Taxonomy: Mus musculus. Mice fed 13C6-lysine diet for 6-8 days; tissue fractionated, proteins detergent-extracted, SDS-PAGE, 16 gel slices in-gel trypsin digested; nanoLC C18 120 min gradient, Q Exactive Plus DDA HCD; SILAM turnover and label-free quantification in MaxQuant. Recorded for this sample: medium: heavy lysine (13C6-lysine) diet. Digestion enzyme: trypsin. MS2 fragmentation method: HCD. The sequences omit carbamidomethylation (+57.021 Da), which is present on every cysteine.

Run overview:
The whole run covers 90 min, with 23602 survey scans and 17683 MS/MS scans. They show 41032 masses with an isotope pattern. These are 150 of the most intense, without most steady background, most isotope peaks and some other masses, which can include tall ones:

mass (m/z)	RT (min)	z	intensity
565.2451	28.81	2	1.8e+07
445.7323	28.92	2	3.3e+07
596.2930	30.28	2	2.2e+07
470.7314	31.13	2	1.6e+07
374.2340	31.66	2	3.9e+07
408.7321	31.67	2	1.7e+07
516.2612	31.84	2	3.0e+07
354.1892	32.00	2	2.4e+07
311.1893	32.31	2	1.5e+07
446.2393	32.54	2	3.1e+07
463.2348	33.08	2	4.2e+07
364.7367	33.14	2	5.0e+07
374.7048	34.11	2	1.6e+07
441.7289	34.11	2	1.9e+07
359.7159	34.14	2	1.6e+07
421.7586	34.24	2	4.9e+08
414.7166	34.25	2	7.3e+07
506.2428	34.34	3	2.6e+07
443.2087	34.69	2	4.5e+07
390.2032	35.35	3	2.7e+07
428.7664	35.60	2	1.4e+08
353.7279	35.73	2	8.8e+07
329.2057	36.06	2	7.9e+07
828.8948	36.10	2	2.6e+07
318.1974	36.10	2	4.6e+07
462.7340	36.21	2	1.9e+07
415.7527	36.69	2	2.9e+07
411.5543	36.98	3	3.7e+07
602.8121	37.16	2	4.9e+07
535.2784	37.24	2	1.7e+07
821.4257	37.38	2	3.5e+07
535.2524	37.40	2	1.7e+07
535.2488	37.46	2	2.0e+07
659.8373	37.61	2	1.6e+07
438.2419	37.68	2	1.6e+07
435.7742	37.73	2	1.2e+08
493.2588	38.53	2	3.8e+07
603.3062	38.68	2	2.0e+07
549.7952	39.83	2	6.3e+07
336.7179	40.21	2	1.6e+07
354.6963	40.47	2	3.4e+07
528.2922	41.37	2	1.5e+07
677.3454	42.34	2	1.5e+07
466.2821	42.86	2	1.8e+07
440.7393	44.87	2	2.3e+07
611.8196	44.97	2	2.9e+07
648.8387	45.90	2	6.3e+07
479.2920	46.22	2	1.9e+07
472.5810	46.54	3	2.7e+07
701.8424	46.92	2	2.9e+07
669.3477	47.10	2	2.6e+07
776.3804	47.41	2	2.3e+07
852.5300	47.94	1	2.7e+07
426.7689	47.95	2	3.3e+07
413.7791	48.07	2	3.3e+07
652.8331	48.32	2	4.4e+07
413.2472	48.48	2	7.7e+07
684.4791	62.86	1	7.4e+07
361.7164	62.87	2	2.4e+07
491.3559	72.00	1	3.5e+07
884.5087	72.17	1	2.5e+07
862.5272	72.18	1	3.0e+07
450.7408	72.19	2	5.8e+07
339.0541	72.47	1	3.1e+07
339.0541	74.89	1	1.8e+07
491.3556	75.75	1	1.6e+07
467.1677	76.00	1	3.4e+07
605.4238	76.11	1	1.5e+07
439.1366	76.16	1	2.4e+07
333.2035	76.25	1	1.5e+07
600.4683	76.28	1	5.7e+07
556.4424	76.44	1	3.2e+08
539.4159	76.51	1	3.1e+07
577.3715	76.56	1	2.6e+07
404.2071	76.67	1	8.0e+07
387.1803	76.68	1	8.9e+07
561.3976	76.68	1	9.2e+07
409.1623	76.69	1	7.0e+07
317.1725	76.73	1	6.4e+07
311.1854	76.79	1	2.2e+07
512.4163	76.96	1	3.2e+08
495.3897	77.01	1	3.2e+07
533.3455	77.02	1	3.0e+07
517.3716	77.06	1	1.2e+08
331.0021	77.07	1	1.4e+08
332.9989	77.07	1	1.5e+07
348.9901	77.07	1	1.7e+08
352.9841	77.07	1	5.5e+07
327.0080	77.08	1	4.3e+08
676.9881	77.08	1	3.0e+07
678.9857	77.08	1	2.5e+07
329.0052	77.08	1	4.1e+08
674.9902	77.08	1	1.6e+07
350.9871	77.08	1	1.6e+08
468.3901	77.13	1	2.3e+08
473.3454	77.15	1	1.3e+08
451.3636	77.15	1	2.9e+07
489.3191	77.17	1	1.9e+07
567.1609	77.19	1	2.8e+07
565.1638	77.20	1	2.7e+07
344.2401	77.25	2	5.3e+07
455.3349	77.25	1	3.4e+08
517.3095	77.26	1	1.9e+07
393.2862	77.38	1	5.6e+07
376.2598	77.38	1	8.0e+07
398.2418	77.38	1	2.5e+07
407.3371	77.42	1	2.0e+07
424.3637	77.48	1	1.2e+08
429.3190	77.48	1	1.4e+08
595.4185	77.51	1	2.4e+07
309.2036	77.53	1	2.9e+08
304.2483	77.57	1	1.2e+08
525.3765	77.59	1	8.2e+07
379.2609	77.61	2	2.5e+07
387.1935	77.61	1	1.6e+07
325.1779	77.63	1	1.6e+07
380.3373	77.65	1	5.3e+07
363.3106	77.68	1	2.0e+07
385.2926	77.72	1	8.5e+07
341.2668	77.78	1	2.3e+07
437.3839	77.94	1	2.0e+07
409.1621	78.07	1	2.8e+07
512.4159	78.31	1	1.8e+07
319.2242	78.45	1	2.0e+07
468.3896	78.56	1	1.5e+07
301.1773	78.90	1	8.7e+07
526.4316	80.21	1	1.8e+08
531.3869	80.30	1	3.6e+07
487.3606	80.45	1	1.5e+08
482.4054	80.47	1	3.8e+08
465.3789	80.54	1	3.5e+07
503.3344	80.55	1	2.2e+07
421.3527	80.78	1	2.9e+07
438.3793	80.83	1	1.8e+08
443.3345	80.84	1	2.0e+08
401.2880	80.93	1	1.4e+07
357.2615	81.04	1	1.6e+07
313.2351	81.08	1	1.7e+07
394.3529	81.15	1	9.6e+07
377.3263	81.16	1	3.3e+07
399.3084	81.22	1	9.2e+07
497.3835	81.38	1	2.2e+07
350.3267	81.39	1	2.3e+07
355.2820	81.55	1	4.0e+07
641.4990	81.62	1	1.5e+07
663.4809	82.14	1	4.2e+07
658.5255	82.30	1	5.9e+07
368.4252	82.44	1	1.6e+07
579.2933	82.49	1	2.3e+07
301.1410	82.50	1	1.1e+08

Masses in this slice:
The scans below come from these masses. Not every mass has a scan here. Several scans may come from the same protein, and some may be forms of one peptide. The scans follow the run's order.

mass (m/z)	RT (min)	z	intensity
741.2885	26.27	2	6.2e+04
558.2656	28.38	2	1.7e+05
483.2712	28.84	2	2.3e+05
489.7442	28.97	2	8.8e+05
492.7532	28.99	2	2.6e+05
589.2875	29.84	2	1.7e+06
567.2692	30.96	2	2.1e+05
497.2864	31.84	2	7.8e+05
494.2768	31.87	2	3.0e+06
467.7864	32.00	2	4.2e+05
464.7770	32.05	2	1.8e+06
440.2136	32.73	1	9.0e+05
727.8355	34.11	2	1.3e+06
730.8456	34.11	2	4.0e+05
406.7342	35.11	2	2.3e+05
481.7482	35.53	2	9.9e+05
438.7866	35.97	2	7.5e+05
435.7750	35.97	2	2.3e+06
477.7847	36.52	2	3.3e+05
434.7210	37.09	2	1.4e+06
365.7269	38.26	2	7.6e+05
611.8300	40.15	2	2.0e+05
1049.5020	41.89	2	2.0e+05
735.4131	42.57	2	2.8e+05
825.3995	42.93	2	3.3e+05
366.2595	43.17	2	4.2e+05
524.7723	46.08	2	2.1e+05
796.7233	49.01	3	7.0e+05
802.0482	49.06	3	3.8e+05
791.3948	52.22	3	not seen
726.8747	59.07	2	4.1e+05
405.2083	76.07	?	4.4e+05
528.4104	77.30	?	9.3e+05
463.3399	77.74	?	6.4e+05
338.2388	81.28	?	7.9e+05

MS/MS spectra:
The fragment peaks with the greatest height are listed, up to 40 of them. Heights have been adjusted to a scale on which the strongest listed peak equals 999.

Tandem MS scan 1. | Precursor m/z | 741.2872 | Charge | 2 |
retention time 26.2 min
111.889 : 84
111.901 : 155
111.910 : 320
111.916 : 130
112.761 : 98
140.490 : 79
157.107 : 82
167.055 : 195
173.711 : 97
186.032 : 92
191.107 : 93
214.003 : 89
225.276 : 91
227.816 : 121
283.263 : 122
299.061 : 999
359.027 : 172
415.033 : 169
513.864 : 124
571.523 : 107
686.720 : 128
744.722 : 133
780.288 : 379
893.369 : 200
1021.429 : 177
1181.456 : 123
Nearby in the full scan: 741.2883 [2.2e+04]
Rank 1: GDQCQLCDSENR
Confidence in the match: 90%
Ion assignments: y6 780.29 | y7 893.37 | y8 1021.43 | y9 1181.46 | y1-H2O 157.11

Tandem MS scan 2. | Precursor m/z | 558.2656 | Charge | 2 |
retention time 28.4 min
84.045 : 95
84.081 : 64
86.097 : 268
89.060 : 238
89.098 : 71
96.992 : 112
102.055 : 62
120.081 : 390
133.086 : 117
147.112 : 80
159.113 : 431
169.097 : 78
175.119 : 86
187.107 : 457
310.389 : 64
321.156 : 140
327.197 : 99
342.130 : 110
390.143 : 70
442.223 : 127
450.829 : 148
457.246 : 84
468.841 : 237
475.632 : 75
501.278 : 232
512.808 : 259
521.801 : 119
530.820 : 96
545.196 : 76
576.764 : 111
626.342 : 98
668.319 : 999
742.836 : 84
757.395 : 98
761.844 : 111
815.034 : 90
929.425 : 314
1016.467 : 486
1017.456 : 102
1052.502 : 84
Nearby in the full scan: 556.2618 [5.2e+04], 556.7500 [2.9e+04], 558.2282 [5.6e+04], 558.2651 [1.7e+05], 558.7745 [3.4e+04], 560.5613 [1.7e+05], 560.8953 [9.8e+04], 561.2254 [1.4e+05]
Rank 1: VSGGFPEDSSK(+6.02)
Confidence in the match: 99%
Ion assignments: y3 327.20 | y4 442.22 | y6 668.32 | y9 929.43 | y10 1016.47 | b2 187.11 | b2-H2O 169.10 | a2 159.11 | internal-PED 342.13 | immonium E-H2O 84.05 | immonium E 102.06 | immonium F 120.08

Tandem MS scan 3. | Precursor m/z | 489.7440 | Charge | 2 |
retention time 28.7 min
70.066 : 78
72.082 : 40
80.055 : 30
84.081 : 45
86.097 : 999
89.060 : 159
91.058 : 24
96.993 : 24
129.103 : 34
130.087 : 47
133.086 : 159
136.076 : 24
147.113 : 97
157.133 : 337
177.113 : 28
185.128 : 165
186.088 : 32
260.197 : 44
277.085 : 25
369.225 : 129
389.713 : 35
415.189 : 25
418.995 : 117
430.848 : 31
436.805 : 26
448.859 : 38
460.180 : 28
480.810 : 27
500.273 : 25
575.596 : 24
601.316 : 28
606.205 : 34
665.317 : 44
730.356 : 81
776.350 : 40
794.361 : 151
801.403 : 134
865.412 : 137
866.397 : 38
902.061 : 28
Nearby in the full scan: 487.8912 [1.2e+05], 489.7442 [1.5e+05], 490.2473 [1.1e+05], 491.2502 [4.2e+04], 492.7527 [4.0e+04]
Rank 1: LAEM(+15.99)EEIK
Confidence in the match: 99%
Ion assignments: y1 147.11 | y2 260.20 | y5 665.32 | y6 794.36 | b2 185.13 | y1-H2O 129.10 | y1-NH3 130.09 | y4-H2O 500.27 | y5-CH4SO 601.32 | y6-H2O 776.35 | y7-CH4SO 801.40 | a2 157.13 | internal-EM(+15.99) 277.09 | immonium K-NH3 84.08 | immonium L/I 86.10

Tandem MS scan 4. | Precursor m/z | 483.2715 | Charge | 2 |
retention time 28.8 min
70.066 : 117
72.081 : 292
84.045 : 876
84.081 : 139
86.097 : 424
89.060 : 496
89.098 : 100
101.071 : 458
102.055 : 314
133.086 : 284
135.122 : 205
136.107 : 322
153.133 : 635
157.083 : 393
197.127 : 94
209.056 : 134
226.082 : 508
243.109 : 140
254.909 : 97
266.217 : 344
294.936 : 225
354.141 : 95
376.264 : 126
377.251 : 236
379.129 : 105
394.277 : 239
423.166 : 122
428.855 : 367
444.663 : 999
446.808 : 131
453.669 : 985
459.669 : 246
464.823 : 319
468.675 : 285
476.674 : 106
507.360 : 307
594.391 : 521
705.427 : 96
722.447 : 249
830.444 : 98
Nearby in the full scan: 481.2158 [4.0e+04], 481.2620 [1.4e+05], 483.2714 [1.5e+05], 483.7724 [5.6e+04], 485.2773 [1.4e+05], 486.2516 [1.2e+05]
Rank 1: ENQSLQIK(+6.02)
Confidence in the match: 99%
Ion assignments: y1 153.13 | y2 266.22 | y3 394.28 | y4 507.36 | y5 594.39 | y6 722.45 | y1-H2O 135.12 | y1-NH3 136.11 | y3-H2O 376.26 | y3-NH3 377.25 | y6-NH3 705.43 | b2-H2O 226.08 | b3-H2O 354.14 | a1 102.06 | immonium E-H2O 84.05 | immonium L/I 86.10 | immonium Q 101.07

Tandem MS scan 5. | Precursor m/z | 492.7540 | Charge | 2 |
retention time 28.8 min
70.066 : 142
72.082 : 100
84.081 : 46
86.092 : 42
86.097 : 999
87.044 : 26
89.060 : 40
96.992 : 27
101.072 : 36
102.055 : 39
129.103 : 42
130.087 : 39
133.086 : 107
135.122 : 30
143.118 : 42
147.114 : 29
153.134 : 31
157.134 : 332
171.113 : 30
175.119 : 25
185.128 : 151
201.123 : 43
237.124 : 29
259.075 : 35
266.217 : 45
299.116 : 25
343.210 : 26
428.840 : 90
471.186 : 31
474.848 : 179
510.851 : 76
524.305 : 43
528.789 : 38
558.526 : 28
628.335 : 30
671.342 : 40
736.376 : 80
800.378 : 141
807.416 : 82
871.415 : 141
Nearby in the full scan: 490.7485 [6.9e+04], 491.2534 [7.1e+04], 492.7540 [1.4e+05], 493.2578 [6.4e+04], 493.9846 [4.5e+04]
Compared with scan 3, the neutral mass is about 6.02 Da heavier. The peaks in common include that scan's b2. Moved by the same mass: scan 3's y1 to 153.13, y2 to 266.22, y5 to 671.34, y6 to 800.38.
Rank 1: LAEM(+15.99)EEIK(+6.02)
Confidence in the match: 99%
Ion assignments: y1 153.13 | y2 266.22 | y4 524.31 | y5 671.34 | y6 800.38 | y7 871.42 | b2 185.13 | y1-H2O 135.12 | y7-CH4SO 807.42 | a2 157.13 | immonium L/I 86.10 | immonium E 102.06

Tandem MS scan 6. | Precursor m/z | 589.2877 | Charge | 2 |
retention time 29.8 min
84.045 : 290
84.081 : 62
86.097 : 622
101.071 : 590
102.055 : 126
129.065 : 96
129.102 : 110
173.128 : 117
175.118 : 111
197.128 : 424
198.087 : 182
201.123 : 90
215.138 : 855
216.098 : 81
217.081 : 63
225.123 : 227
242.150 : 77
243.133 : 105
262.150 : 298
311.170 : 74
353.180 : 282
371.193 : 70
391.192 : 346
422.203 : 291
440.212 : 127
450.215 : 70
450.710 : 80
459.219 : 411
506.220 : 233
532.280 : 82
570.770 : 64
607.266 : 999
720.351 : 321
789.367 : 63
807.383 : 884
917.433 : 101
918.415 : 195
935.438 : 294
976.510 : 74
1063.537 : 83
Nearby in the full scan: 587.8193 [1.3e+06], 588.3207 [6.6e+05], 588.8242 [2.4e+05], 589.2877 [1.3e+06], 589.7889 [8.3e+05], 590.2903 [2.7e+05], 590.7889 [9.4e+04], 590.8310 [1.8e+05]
Rank 1: EIQSITDESR
Confidence in the match: 99%
Ion assignments: y1 175.12 | y2 262.15 | y3 391.19 | y4 506.22 | y5 607.27 | y6 720.35 | y7 807.38 | y8 935.44 | b2 243.13 | b3 371.19 | y7-H2O 789.37 | y8-H2O 917.43 | y8-NH3 918.42 | y8-H2O 2+ 459.22 | b2-H2O 225.12 | b3-H2O 353.18 | b4-H2O 440.21 | a1 102.06 | a2 215.14 | internal-SI-CO 173.13 | internal-QS-H2O 198.09 | internal-SI 201.12 | internal-QS 216.10 | internal-TD 217.08 | internal-IQ 242.15 | immonium E-H2O 84.05 | immonium L/I 86.10 | immonium Q 101.07

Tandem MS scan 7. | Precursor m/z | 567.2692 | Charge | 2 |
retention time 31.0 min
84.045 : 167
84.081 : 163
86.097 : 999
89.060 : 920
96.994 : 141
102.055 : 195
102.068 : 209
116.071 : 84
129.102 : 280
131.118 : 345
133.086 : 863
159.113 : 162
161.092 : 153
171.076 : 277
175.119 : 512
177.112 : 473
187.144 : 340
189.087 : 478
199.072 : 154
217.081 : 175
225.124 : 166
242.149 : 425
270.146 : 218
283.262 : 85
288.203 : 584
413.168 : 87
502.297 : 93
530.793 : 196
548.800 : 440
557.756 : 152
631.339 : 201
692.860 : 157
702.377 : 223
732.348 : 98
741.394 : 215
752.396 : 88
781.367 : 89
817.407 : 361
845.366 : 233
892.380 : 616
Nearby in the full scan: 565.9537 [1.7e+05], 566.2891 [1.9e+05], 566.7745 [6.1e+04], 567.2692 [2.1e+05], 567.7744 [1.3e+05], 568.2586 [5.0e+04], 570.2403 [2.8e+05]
Rank 1: LQCEEADLR
Confidence in the match: 80%
Ion assignments: y1 175.12 | y2 288.20 | y6 732.35 | y7 892.38 | b2 242.15 | b2-NH3 225.12 | immonium E-H2O 84.05 | immonium L/I 86.10 | immonium E 102.06

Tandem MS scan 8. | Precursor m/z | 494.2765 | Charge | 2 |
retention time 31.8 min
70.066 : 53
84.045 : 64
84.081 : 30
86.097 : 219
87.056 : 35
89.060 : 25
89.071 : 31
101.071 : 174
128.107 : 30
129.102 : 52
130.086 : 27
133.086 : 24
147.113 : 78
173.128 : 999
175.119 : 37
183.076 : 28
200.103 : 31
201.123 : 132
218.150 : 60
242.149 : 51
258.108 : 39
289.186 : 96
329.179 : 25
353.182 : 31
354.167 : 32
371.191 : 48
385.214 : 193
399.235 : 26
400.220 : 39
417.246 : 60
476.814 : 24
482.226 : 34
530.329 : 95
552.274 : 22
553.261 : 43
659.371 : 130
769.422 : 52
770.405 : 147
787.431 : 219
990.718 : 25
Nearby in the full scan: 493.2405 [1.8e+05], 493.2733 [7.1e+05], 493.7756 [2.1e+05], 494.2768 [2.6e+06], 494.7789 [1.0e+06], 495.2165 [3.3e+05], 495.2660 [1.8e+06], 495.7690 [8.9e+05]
Rank 1: SIQELQAAK
Confidence in the match: 99%
Ion assignments: y1 147.11 | y2 218.15 | y3 289.19 | y4 417.25 | y5 530.33 | y6 659.37 | y7 787.43 | b2 201.12 | b3 329.18 | b7 770.41 | y1-H2O 129.10 | y1-NH3 130.09 | y4-H2O 399.24 | y4-NH3 400.22 | y7-H2O 769.42 | y7-H2O 2+ 385.21 | a2 173.13 | internal-QA 200.10 | internal-IQ 242.15 | internal-QE 258.11 | internal-IQE-H2O 353.18 | internal-IQE 371.19 | immonium E-H2O 84.05 | immonium K-NH3 84.08 | immonium L/I 86.10 | immonium Q 101.07

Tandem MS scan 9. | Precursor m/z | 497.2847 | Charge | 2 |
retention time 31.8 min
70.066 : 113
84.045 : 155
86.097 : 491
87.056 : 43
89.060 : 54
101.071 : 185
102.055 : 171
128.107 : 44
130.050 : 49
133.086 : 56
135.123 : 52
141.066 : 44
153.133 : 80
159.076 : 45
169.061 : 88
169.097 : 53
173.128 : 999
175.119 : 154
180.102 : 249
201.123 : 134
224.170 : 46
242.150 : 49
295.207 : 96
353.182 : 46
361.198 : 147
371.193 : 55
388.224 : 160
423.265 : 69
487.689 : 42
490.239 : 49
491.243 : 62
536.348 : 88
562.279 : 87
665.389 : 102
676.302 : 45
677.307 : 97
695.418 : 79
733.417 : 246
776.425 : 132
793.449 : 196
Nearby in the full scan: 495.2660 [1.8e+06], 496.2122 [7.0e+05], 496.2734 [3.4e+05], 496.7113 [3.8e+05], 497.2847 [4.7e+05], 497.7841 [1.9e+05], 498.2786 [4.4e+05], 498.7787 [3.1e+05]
Relative to scan 8, the neutral mass is about 6.02 Da heavier. The peaks in common include scan 8's b2. Moved by the same mass: scan 8's y1 to 153.13, y2 to 224.17, y3 to 295.21, y4 to 423.27, y5 to 536.35.
Rank 1: SIQELQAAK(+6.02)
Confidence in the match: 99%
Ion assignments: y1 153.13 | y2 224.17 | y3 295.21 | y4 423.27 | y5 536.35 | y6 665.39 | y7 793.45 | b2 201.12 | y1-H2O 135.12 | y7-NH3 776.43 | y7-H2O 2+ 388.22 | a2 173.13 | internal-IQ 242.15 | internal-IQE-H2O 353.18 | internal-IQE 371.19 | immonium E-H2O 84.05 | immonium L/I 86.10 | immonium Q 101.07 | immonium E 102.06

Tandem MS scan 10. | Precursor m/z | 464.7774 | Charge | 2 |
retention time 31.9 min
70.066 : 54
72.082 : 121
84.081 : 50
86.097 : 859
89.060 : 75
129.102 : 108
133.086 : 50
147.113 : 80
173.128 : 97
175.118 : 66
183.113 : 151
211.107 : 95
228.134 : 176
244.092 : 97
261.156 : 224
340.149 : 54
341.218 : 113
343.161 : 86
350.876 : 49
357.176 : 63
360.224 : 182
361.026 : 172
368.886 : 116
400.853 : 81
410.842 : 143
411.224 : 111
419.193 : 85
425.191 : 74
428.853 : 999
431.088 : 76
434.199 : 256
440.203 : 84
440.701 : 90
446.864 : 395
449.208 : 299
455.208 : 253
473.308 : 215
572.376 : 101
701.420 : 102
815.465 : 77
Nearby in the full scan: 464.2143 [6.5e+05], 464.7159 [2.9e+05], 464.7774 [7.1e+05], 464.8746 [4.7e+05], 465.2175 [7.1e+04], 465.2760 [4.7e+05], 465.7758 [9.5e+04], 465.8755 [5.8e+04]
Rank 1: LNEVIVNK
Confidence in the match: 99%
Ion assignments: y1 147.11 | y2 261.16 | y3 360.22 | y4 473.31 | y5 572.38 | y6 701.42 | y7 815.47 | b2 228.13 | b3 357.18 | y1-H2O 129.10 | b2-NH3 211.11 | b3-NH3 340.15 | internal-NEV 343.16 | immonium V 72.08 | immonium K-NH3 84.08 | immonium L/I 86.10

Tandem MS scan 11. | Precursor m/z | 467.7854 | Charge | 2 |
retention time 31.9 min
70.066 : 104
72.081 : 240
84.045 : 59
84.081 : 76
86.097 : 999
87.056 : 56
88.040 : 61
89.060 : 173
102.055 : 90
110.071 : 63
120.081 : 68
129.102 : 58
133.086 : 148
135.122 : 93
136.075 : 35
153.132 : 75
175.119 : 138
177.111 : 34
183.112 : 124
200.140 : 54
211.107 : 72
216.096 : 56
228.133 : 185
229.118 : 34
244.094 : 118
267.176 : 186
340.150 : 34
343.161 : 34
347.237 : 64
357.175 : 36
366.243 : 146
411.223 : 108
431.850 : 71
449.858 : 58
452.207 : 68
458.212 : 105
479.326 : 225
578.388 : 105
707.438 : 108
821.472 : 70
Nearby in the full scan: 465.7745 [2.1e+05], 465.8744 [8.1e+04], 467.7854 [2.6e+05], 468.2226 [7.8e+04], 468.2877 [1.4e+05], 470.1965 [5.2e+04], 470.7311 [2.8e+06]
Compared with scan 10, this peptide measures about 6.02 Da heavier. Shared peaks include that scan's b2 and b3. Moved by the same mass: scan 10's y1 to 153.13, y2 to 267.18, y3 to 366.24, y4 to 479.33, y5 to 578.39.
Rank 1: LNEVIVNK(+6.02)
Confidence in the match: 99%
Ion assignments: y1 153.13 | y2 267.18 | y3 366.24 | y4 479.33 | y5 578.39 | y6 707.44 | y7 821.47 | b2 228.13 | b3 357.18 | y1-H2O 135.12 | b2-NH3 211.11 | b3-NH3 340.15 | a2 200.14 | internal-NE-CO 216.10 | internal-EV 229.12 | internal-NE 244.09 | internal-NEV 343.16 | immonium V 72.08 | immonium E-H2O 84.05 | immonium L/I 86.10 | immonium N 87.06 | immonium E 102.06

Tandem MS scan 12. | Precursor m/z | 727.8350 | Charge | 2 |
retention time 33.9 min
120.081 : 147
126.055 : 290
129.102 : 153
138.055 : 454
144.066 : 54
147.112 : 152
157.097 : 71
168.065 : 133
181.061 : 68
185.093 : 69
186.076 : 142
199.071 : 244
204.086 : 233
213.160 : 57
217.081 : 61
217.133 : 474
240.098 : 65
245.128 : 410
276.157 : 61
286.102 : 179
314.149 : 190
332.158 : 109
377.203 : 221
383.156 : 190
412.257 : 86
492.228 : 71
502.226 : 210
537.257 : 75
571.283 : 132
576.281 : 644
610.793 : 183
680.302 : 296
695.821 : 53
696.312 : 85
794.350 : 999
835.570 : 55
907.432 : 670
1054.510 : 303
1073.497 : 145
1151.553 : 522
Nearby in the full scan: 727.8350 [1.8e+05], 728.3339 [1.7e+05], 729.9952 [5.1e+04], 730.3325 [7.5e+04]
Rank 1: ESSPFINSTDTEK
Confidence in the match: 99%
Ion assignments: y1 147.11 | y2 276.16 | y3 377.20 | y4 492.23 | y6 680.30 | y7 794.35 | y8 907.43 | y9 1054.51 | y10 1151.55 | y10 2+ 576.28 | b2 217.08 | y1-H2O 129.10 | y11-H2O 2+ 610.79 | b2-H2O 199.07 | b3-H2O 286.10 | b4-H2O 383.16 | internal-SP-CO 157.10 | internal-SP 185.09 | internal-PF-CO 217.13 | internal-PF 245.13 | internal-SPF-H2O 314.15 | internal-SPF 332.16 | immonium F 120.08

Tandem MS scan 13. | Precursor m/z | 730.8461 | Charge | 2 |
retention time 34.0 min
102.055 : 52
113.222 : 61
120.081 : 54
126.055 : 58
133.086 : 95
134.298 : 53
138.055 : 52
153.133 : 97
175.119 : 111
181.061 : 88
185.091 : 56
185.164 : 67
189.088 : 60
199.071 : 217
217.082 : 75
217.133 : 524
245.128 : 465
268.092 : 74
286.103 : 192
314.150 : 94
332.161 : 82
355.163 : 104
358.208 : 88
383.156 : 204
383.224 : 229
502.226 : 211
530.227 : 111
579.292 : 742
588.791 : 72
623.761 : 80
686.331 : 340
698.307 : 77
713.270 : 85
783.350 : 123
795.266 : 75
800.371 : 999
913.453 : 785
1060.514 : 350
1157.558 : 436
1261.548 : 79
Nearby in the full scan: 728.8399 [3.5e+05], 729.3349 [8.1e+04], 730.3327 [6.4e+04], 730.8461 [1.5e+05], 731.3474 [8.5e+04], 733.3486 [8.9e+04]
Relative to scan 12, the neutral mass is about 6.02 Da heavier. Shared peaks include scan 12's b2. Moved by the same mass: scan 12's y1 to 153.13, y3 to 383.22, y6 to 686.33, y7 to 800.37, y8 to 913.45.
Rank 1: ESSPFINSTDTEK(+6.02)
Confidence in the match: 99%
Ion assignments: y1 153.13 | y3 383.22 | y6 686.33 | y7 800.37 | y8 913.45 | y9 1060.51 | y10 1157.56 | y10 2+ 579.29 | b2 217.08 | y7-NH3 783.35 | b2-H2O 199.07 | b3-H2O 286.10 | b4-H2O 383.16 | b5-H2O 530.23 | a1 102.06 | a2 189.09 | internal-SP 185.09 | internal-PF-CO 217.13 | internal-PF 245.13 | internal-SPF-H2O 314.15 | internal-SPF 332.16 | immonium F 120.08

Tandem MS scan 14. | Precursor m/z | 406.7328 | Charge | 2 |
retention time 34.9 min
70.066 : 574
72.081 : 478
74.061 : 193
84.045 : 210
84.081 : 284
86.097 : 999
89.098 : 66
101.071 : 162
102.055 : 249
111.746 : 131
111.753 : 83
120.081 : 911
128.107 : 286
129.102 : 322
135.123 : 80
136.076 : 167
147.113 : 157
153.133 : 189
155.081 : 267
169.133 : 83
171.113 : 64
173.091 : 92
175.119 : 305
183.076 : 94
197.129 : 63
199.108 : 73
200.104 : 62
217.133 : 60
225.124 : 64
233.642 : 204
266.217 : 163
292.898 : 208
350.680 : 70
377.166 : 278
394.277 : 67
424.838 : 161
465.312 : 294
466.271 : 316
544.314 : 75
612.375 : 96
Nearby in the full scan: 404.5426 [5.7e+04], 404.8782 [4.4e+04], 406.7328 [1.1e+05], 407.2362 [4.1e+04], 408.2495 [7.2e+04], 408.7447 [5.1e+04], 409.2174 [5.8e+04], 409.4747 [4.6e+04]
Rank 1: EAFAQIK(+6.02)
Confidence in the match: 90%
Ion assignments: y1 153.13 | y2 266.22 | y3 394.28 | y4 465.31 | y5 612.38 | y1-H2O 135.12 | b2-H2O 183.08 | a1 102.06 | a2 173.09 | immonium E-H2O 84.05 | immonium L/I 86.10 | immonium Q 101.07 | immonium F 120.08

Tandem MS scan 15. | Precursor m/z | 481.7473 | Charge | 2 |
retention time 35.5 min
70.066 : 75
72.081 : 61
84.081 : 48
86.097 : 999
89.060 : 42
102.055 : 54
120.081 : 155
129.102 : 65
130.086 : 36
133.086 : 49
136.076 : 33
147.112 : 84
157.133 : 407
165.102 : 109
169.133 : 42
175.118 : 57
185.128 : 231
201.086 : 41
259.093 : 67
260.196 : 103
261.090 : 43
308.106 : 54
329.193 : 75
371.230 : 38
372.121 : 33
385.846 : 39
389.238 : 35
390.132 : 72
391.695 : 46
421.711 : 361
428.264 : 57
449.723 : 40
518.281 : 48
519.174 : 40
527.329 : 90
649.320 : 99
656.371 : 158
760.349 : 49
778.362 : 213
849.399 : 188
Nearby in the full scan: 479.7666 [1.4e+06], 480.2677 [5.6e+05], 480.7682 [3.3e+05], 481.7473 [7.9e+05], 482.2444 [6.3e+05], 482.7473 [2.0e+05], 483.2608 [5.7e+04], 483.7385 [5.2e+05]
Relative to scan 3, this peptide measures about 15.99 Da lighter. The peaks in common include that scan's b2, y1 and y2. Shifted by that mass: that scan's y5 to 649.32, y6 to 778.36.
Rank 1: LAEMEEIK
Confidence in the match: 99%
Ion assignments: y1 147.11 | y2 260.20 | y3 389.24 | y4 518.28 | y5 649.32 | y6 778.36 | y7 849.40 | b2 185.13 | y1-H2O 129.10 | y1-NH3 130.09 | y3-H2O 371.23 | y6-H2O 760.35 | a2 157.13 | internal-AE 201.09 | internal-EE 259.09 | internal-EM 261.09 | internal-EME-H2O 372.12 | internal-EME 390.13 | internal-EMEE 519.17 | immonium K-NH3 84.08 | immonium L/I 86.10 | immonium E 102.06

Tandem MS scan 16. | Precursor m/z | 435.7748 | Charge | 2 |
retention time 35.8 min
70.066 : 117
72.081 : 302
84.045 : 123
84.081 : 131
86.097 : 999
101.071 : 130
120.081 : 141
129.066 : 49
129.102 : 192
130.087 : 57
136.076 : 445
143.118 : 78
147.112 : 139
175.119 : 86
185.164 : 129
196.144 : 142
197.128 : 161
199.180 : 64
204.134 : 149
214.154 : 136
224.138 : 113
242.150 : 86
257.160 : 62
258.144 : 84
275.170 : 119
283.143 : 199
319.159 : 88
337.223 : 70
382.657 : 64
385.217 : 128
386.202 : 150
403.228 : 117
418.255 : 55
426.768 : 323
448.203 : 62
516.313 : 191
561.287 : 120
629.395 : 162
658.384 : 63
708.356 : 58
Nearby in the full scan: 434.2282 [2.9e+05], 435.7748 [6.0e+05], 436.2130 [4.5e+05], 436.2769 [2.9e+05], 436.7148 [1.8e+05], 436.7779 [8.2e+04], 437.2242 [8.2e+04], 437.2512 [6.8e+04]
Rank 1: QLLIQQK
Confidence in the match: 99%
Ion assignments: y1 147.11 | y2 275.17 | y3 403.23 | y4 516.31 | y5 629.40 | b2 242.15 | y1-H2O 129.10 | y1-NH3 130.09 | y2-H2O 257.16 | y2-NH3 258.14 | y3-H2O 385.22 | y3-NH3 386.20 | b2-H2O 224.14 | b3-H2O 337.22 | a1 101.07 | a2 214.15 | precursor-H2O 2+ 426.77 | immonium Q-NH3 84.05 | immonium K-NH3 84.08 | immonium L/I 86.10
Looks chimeric with: YFIEDGK (2+, m/z 436.21): y2 204.13 | y3 319.16 | y4 448.20 | y5 561.29 | y6 708.36

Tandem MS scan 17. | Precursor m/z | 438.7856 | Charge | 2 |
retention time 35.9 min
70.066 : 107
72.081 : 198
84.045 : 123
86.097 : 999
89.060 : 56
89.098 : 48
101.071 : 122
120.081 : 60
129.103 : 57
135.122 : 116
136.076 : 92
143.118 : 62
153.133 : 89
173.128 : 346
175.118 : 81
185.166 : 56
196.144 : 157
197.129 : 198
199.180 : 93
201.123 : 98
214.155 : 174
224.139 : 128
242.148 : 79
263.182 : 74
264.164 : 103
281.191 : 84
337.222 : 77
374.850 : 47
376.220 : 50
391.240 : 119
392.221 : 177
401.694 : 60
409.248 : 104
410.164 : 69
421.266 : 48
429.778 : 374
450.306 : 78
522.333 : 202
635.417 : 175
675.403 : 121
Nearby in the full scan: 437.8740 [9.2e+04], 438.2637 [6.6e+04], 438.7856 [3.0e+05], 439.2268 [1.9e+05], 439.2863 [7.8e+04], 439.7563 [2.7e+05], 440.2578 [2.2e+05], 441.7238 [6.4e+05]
Against scan 16, the neutral mass is about 6.02 Da heavier. The peaks in common include that scan's b2. Shifted by that mass: scan 16's y1 to 153.13, y2 to 281.19, y3 to 409.25, y4 to 522.33, y5 to 635.42.
Rank 1: QLLIQQK(+6.02)
Confidence in the match: 99%
Ion assignments: y1 153.13 | y2 281.19 | y3 409.25 | y4 522.33 | y5 635.42 | b2 242.15 | y1-H2O 135.12 | y2-H2O 263.18 | y2-NH3 264.16 | y3-H2O 391.24 | y3-NH3 392.22 | b2-H2O 224.14 | b3-H2O 337.22 | b4-H2O 450.31 | a1 101.07 | a2 214.16 | precursor-H2O 2+ 429.78 | immonium Q-NH3 84.05 | immonium L/I 86.10

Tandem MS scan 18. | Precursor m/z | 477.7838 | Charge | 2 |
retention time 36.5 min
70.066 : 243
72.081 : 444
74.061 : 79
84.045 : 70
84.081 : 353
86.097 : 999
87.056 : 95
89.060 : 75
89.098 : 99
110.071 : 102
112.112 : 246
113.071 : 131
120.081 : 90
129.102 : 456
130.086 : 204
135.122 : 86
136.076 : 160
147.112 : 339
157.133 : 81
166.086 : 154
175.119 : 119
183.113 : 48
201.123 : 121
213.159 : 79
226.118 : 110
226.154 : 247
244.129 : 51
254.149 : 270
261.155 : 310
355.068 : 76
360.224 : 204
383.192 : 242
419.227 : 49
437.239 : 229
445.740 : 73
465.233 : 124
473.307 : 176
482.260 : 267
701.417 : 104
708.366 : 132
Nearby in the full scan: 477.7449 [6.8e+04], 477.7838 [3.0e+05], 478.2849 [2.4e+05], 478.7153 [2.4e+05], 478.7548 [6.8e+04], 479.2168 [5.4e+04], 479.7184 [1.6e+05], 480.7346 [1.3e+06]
Against scan 10, this peptide measures about 26.01 Da heavier. Recurring here: scan 10's y1, y2, y3, y4 and y6. Moved by the same mass: that scan's b2 to 254.15, b3 to 383.19.
Rank 1: (+26.02)-LNEVIVNK
Confidence in the match: 90%
Ion assignments: y1 147.11 | y2 261.16 | y3 360.22 | y4 473.31 | y6 701.42 | b2 254.15 | b3 383.19 | b4 482.26 | y1-H2O 129.10 | y1-NH3 130.09 | y2-NH3 244.13 | b4-NH3 465.23 | a1 112.11 | a2 226.15 | internal-VI 213.16 | immonium V 72.08 | immonium E-H2O 84.05 | immonium K-NH3 84.08 | immonium L/I 86.10 | immonium N 87.06

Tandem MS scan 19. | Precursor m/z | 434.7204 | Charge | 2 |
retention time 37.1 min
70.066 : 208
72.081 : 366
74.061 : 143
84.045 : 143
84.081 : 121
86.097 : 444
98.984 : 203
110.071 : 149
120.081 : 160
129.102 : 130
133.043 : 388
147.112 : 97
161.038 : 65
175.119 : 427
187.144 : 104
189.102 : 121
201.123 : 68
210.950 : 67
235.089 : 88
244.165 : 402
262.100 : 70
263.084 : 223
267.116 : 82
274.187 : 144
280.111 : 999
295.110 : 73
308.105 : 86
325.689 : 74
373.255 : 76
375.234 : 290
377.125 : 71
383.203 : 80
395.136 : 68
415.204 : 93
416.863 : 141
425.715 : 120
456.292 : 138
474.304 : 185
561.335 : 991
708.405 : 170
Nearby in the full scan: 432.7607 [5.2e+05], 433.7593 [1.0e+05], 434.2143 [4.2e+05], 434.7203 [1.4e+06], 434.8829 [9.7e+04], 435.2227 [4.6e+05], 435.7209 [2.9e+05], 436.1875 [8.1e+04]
Rank 1: CFSVTVR
Confidence in the match: 99%
Ion assignments: y1 175.12 | y2 274.19 | y3 375.23 | y4 474.30 | y5 561.34 | y6 708.41 | b2 308.11 | b3 395.14 | y4-H2O 456.29 | b3-H2O 377.13 | a1 133.04 | a2 280.11 | precursor-H2O 2+ 425.72 | internal-VT 201.12 | immonium V 72.08 | immonium T 74.06 | immonium F 120.08

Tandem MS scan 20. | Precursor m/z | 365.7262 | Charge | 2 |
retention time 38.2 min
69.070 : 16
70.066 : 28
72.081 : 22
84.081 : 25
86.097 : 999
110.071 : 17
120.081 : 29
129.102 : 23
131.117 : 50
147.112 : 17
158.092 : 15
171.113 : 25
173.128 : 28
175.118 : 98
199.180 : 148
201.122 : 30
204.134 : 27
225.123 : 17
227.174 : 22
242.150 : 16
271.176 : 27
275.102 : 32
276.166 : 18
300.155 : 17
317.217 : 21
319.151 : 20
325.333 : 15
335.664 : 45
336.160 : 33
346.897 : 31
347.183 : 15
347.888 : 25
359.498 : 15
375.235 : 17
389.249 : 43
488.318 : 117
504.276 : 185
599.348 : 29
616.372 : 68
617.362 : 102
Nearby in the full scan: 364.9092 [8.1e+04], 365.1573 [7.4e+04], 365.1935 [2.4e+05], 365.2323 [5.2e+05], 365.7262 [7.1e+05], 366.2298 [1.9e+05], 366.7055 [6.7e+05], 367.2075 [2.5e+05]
Rank 1: none found

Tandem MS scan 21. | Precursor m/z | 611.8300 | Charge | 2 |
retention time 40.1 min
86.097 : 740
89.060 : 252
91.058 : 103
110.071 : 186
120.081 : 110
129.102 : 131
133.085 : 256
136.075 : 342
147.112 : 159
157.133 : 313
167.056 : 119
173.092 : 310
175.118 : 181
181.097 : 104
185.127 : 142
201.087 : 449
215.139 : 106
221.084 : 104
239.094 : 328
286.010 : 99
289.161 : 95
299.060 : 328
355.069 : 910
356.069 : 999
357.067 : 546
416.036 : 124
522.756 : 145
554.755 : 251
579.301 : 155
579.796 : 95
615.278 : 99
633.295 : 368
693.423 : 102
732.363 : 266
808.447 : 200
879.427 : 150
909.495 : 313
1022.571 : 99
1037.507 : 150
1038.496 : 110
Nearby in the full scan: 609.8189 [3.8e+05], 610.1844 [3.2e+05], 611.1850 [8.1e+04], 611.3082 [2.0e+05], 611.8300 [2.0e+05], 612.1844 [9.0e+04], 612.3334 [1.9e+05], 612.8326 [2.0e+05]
Rank 1: AEITDAEGLGLK(+6.02)
Confidence in the match: 70%
Ion assignments: y7 693.42 | y8 808.45 | y9 909.50 | y10 1022.57 | b2 201.09 | a2 173.09 | immonium L/I 86.10

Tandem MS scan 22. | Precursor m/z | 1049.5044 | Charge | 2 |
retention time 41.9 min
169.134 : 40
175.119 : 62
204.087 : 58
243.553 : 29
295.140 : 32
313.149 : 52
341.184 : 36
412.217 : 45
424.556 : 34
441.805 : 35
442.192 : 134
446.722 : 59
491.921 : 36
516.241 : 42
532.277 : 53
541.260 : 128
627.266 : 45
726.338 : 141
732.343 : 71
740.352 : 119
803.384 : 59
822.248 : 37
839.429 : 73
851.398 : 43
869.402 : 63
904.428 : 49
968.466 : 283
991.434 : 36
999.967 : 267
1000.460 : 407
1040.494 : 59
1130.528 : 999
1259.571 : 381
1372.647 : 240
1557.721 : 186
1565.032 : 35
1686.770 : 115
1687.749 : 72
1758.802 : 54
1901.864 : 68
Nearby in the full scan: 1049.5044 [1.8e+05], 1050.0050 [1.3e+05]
Rank 1: VPGSAEGQLEPETAAEEVER
Confidence in the match: 99%
Ion assignments: y1 175.12 | y4 532.28 | y6 732.34 | y7 803.38 | y8 904.43 | y10 1130.53 | y11 1259.57 | y12 1372.65 | y14 1557.72 | y15 1686.77 | y18 1901.86 | y19 2+ 999.97 | b4 341.18 | b5 412.22 | b6 541.26 | b8 726.34 | b9 839.43 | b10 968.47 | y19-NH3 2+ 991.43 | a2 169.13 | precursor-H2O 2+ 1040.49 | internal-PGSA 313.15 | internal-PGSAE 442.19

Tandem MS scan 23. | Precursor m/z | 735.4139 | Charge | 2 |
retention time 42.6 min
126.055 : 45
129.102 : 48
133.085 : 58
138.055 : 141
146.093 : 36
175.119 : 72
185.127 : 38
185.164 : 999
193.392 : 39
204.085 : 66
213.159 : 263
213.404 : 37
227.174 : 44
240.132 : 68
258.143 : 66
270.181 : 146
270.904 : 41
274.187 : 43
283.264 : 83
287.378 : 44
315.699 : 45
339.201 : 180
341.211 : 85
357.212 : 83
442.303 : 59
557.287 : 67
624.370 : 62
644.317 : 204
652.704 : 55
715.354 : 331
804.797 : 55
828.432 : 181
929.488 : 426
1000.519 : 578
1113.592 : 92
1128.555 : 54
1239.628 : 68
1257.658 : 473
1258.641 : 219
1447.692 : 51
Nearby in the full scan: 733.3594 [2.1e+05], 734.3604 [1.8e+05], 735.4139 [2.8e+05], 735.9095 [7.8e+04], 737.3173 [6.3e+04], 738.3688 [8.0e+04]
Rank 1: VIGSIATIASSESTK(+6.02)
Confidence in the match: 99%
Ion assignments: y3 341.21 | y5 557.29 | y6 644.32 | y7 715.35 | y8 828.43 | y9 929.49 | y10 1000.52 | y11 1113.59 | y13 1257.66 | b2 213.16 | b3 270.18 | b4 357.21 | b4-H2O 339.20 | b7-H2O 624.37 | a2 185.16 | internal-IA 185.13 | internal-IGS-H2O 240.13 | internal-IGS 258.14

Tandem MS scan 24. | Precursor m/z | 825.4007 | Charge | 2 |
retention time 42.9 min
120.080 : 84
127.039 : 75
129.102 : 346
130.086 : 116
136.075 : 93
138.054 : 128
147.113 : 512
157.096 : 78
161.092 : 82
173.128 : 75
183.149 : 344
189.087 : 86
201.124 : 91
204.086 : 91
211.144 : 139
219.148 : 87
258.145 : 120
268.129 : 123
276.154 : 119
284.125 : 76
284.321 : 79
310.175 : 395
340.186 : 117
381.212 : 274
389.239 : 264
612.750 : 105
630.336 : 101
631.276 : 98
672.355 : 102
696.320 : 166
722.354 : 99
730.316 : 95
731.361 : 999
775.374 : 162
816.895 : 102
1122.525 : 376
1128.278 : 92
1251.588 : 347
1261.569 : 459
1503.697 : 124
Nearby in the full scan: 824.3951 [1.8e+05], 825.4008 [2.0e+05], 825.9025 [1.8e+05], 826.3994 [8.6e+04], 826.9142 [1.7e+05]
Rank 1: TSPIEGLSGNPADLEK plus a sodium ion in place of a proton (+21.982 Da), site not determined
Confidence in the match: 40%
Ion assignments: y1 147.11 | y2 276.15 | y3 389.24 | y11 1122.53 | y12 1251.59 | y14 2+ 731.36 | b2 189.09 | b13 1261.57 | b15 1503.70 | y1-H2O 129.10 | y1-NH3 130.09 | y14-H2O 2+ 722.35 | b3-H2O 268.13 | b4-H2O 381.21 | a2 161.09 | a3 258.15 | precursor-NH3 2+ 816.90 | internal-LS-CO 173.13 | internal-PI-CO 183.15 | internal-LS 201.12 | internal-PI 211.14 | internal-PIE 340.19

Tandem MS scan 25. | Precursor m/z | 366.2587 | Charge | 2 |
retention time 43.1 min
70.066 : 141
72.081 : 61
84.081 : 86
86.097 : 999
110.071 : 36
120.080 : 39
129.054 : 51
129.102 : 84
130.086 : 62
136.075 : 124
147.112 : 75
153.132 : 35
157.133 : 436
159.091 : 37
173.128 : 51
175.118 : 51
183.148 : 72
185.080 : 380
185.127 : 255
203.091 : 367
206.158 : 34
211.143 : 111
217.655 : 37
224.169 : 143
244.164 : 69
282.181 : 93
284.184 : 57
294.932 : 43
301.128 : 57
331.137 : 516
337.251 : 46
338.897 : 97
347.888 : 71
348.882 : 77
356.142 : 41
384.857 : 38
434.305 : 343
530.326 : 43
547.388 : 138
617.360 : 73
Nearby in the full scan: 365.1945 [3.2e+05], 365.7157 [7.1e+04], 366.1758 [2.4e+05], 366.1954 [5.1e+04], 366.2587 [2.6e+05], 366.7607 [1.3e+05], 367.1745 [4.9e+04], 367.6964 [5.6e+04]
Rank 1: ALIPLAK(+6.02)
Confidence in the match: 99%
Ion assignments: y1 153.13 | y2 224.17 | y3 337.25 | y4 434.31 | y4 2+ 217.66 | y5 547.39 | b2 185.13 | y2-H2O 206.16 | a2 157.13 | internal-IP-CO 183.15 | internal-IP 211.14 | internal-PLA 282.18 | immonium P 70.07 | immonium L/I 86.10

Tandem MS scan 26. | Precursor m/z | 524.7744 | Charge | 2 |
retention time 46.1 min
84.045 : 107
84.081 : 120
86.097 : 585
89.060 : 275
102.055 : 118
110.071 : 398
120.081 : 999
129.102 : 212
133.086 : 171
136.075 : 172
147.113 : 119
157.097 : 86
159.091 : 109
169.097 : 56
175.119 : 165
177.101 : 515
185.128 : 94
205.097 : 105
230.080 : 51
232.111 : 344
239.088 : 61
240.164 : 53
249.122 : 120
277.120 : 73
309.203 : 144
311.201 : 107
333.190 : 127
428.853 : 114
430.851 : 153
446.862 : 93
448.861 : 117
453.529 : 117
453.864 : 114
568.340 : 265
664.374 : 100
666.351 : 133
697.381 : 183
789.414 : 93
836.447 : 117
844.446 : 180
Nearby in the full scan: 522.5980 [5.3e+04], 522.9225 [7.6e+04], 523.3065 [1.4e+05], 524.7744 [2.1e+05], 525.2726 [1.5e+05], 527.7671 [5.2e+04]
Rank 1: GFFEGSIASK(+6.02)
Confidence in the match: 99%
Ion assignments: y2 240.16 | y3 311.20 | y6 568.34 | y7 697.38 | y8 844.45 | b2 205.10 | a2 177.10 | internal-IA 185.13 | internal-FE-CO 249.12 | internal-FE 277.12 | immonium E-H2O 84.05 | immonium L/I 86.10 | immonium E 102.06 | immonium F 120.08

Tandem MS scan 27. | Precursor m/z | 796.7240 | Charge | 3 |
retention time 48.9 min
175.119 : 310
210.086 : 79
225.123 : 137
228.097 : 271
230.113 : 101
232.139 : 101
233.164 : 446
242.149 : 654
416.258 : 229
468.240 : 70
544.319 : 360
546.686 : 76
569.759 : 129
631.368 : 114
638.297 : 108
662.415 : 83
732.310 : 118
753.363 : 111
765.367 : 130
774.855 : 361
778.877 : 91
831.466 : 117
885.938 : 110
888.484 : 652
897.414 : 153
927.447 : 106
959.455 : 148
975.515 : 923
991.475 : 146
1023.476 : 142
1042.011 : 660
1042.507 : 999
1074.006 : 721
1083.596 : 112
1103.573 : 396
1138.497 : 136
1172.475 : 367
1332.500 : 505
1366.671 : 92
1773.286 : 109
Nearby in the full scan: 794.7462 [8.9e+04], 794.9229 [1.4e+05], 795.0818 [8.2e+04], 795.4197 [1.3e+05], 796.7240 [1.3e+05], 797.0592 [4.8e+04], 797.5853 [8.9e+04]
Rank 1: IQTQM(+15.99)DVVNAFQSGSSIQGALR plus a sodium ion in place of a proton (+21.982 Da), site not determined
Confidence in the match: 90%
Ion assignments: y1 175.12 | y4 416.26 | y5 544.32 | y8 831.47 | y9 888.48 | y10 975.52 | y11 1103.57 | y17 2+ 885.94 | y18 2+ 959.46 | y19 2+ 1023.48 | y20 2+ 1074.01 | b2 242.15 | b10 1138.50 | y20-CH4SO 2+ 1042.01 | b2-NH3 225.12 | internal-QT 230.11 | y20-CH4SO 2+ M+1 1042.51

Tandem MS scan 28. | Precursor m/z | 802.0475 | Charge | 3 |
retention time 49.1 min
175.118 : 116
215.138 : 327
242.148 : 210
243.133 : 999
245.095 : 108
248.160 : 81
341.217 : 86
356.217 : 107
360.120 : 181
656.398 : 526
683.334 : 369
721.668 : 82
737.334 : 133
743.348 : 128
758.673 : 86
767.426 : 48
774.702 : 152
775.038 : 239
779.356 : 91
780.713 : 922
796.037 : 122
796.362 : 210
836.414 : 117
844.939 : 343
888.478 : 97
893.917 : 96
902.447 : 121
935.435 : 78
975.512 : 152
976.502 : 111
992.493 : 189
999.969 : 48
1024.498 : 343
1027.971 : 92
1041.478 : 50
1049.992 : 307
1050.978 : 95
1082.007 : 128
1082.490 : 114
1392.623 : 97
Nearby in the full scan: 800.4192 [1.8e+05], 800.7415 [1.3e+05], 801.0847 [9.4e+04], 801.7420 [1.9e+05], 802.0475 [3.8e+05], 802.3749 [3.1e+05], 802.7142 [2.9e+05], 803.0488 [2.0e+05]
Rank 1: no confident match

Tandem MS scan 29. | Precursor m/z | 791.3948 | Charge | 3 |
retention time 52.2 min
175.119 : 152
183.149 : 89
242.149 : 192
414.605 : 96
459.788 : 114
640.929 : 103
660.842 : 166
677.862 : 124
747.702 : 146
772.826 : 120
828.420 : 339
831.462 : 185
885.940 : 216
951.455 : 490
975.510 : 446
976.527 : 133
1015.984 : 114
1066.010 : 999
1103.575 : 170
Rank 1: IQTQMDVVNAFQSGSSIQGALR and a sodium ion in place of a proton (+21.982 Da), position not fixed by the fragments
Confidence in the match: 40%
Ion assignments: y1 175.12 | y8 831.46 | y10 975.51 | y11 1103.58 | y17 2+ 885.94 | y18 2+ 951.46 | y20 2+ 1066.01 | b2 242.15

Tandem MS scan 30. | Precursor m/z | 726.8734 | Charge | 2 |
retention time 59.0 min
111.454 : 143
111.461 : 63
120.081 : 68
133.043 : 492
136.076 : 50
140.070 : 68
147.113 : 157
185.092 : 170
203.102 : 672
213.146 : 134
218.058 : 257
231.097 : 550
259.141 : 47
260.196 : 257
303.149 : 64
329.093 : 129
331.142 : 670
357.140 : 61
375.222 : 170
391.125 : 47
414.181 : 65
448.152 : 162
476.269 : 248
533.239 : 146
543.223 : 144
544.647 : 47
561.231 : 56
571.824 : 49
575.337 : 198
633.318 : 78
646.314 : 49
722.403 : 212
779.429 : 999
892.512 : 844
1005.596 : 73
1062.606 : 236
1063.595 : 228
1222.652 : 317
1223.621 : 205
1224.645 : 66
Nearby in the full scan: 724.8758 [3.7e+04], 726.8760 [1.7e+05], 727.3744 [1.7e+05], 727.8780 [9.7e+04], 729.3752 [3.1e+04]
Rank 1: TECGLLGFVTDLK
Confidence in the match: 99%
Ion assignments: y1 147.11 | y2 260.20 | y3 375.22 | y4 476.27 | y5 575.34 | y6 722.40 | y7 779.43 | y8 892.51 | y9 1005.60 | y10 1062.61 | y11 1222.65 | b2 231.10 | b3 391.13 | b4 448.15 | b5 561.23 | b5-H2O 543.22 | a2 203.10 | a5 533.24 | internal-CG 218.06 | internal-CGL 331.14 | immonium F 120.08 | immonium C(cam) 133.04

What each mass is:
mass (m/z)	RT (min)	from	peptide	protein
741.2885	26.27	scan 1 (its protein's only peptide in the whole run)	GDQCQLCDSENR	Atrnl1 (rests on one peptide)
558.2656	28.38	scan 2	VSGGFPEDSSK(+6.02)	Stx7
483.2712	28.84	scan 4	ENQSLQIK(+6.02)	Eea1
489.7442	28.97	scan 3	LAEM(+15.99)EEIK	Eea1
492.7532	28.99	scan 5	LAEM(+15.99)EEIK(+6.02)	Eea1
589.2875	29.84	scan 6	EIQSITDESR	Slc12a5
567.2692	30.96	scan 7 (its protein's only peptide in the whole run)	LQCEEADLR (uncertain)	Dennd5b, if the peptide is right (rests on one peptide)
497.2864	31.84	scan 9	SIQELQAAK(+6.02)	Eea1
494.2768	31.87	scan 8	SIQELQAAK	Eea1
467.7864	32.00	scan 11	LNEVIVNK(+6.02)	Slc12a5 (or a close relative)
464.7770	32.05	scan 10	LNEVIVNK	Slc12a5 (or a close relative)
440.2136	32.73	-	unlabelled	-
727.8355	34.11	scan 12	ESSPFINSTDTEK	Slc12a5
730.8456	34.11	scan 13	ESSPFINSTDTEK(+6.02)	Slc12a5
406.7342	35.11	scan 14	EAFAQIK(+6.02)	Sorcs3
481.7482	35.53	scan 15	LAEMEEIK	Eea1
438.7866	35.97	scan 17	QLLIQQK(+6.02)	Eea1 (or a close relative)
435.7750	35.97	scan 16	QLLIQQK	Eea1 (or a close relative)
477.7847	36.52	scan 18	(+26.02)-LNEVIVNK	Slc12a5 (or a close relative)
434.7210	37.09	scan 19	CFSVTVR	Eea1
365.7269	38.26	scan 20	unlabelled	-
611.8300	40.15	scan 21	AEITDAEGLGLK(+6.02) (uncertain)	Dctn1, if the peptide is right
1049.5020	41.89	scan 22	VPGSAEGQLEPETAAEEVER	Tmem132a
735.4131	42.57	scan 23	VIGSIATIASSESTK(+6.02)	Sorcs3
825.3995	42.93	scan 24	TSPIEGLSGNPADLEK plus a sodium ion in place of a proton (+21.982 Da), site not determined (only a guess)	Atp2b4, if the peptide is right
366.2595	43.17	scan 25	ALIPLAK(+6.02)	Tmem132a
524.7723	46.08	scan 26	GFFEGSIASK(+6.02)	Copa
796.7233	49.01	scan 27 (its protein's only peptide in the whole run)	IQTQM(+15.99)DVVNAFQSGSSIQGALR and a sodium ion in place of a proton (+21.982 Da), position not fixed by the fragments	Atp2b1 (rests on one peptide)
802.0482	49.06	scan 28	unlabelled	-
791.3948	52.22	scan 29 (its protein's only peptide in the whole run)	IQTQMDVVNAFQSGSSIQGALR, carrying a sodium ion in place of a proton (+21.982 Da) at an undetermined site (only a guess)	Atp2b1, if the peptide is right (rests on one peptide)
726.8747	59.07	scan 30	TECGLLGFVTDLK	Atp2b4
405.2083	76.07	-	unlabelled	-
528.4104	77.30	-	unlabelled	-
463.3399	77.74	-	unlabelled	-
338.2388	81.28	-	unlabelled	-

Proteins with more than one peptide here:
- Scans 3, 4, 5, 8, 9, 15, 16, 17 and 19: 5 peptides of Early endosome antigen 1 (Eea1, Q8BL66). These scans cover residues 1076-1084, 1126-1133, 1166-1172, 1333-1340 and 1364-1370 of its 1411 residues. 1 of the peptides could also come from a close relative.
- Scans 6, 10, 11, 12, 13 and 18: 3 peptides of Solute carrier family 12 member 5 (Slc12a5, Q91V14). These scans cover residues 47-59, 952-961 and 1078-1085 of its 1138 residues. 1 of the peptides could also come from a close relative.
- Scans 14 and 23: 2 peptides of VPS10 domain-containing receptor SorCS3 (Sorcs3, Q8VI51). These scans cover residues 417-423 and 1197-1211 of its 1219 residues.
- Scans 22 and 25: 2 peptides of Transmembrane protein 132A (Tmem132a, Q922P8). These scans cover residues 394-400 and 510-529 of its 1018 residues.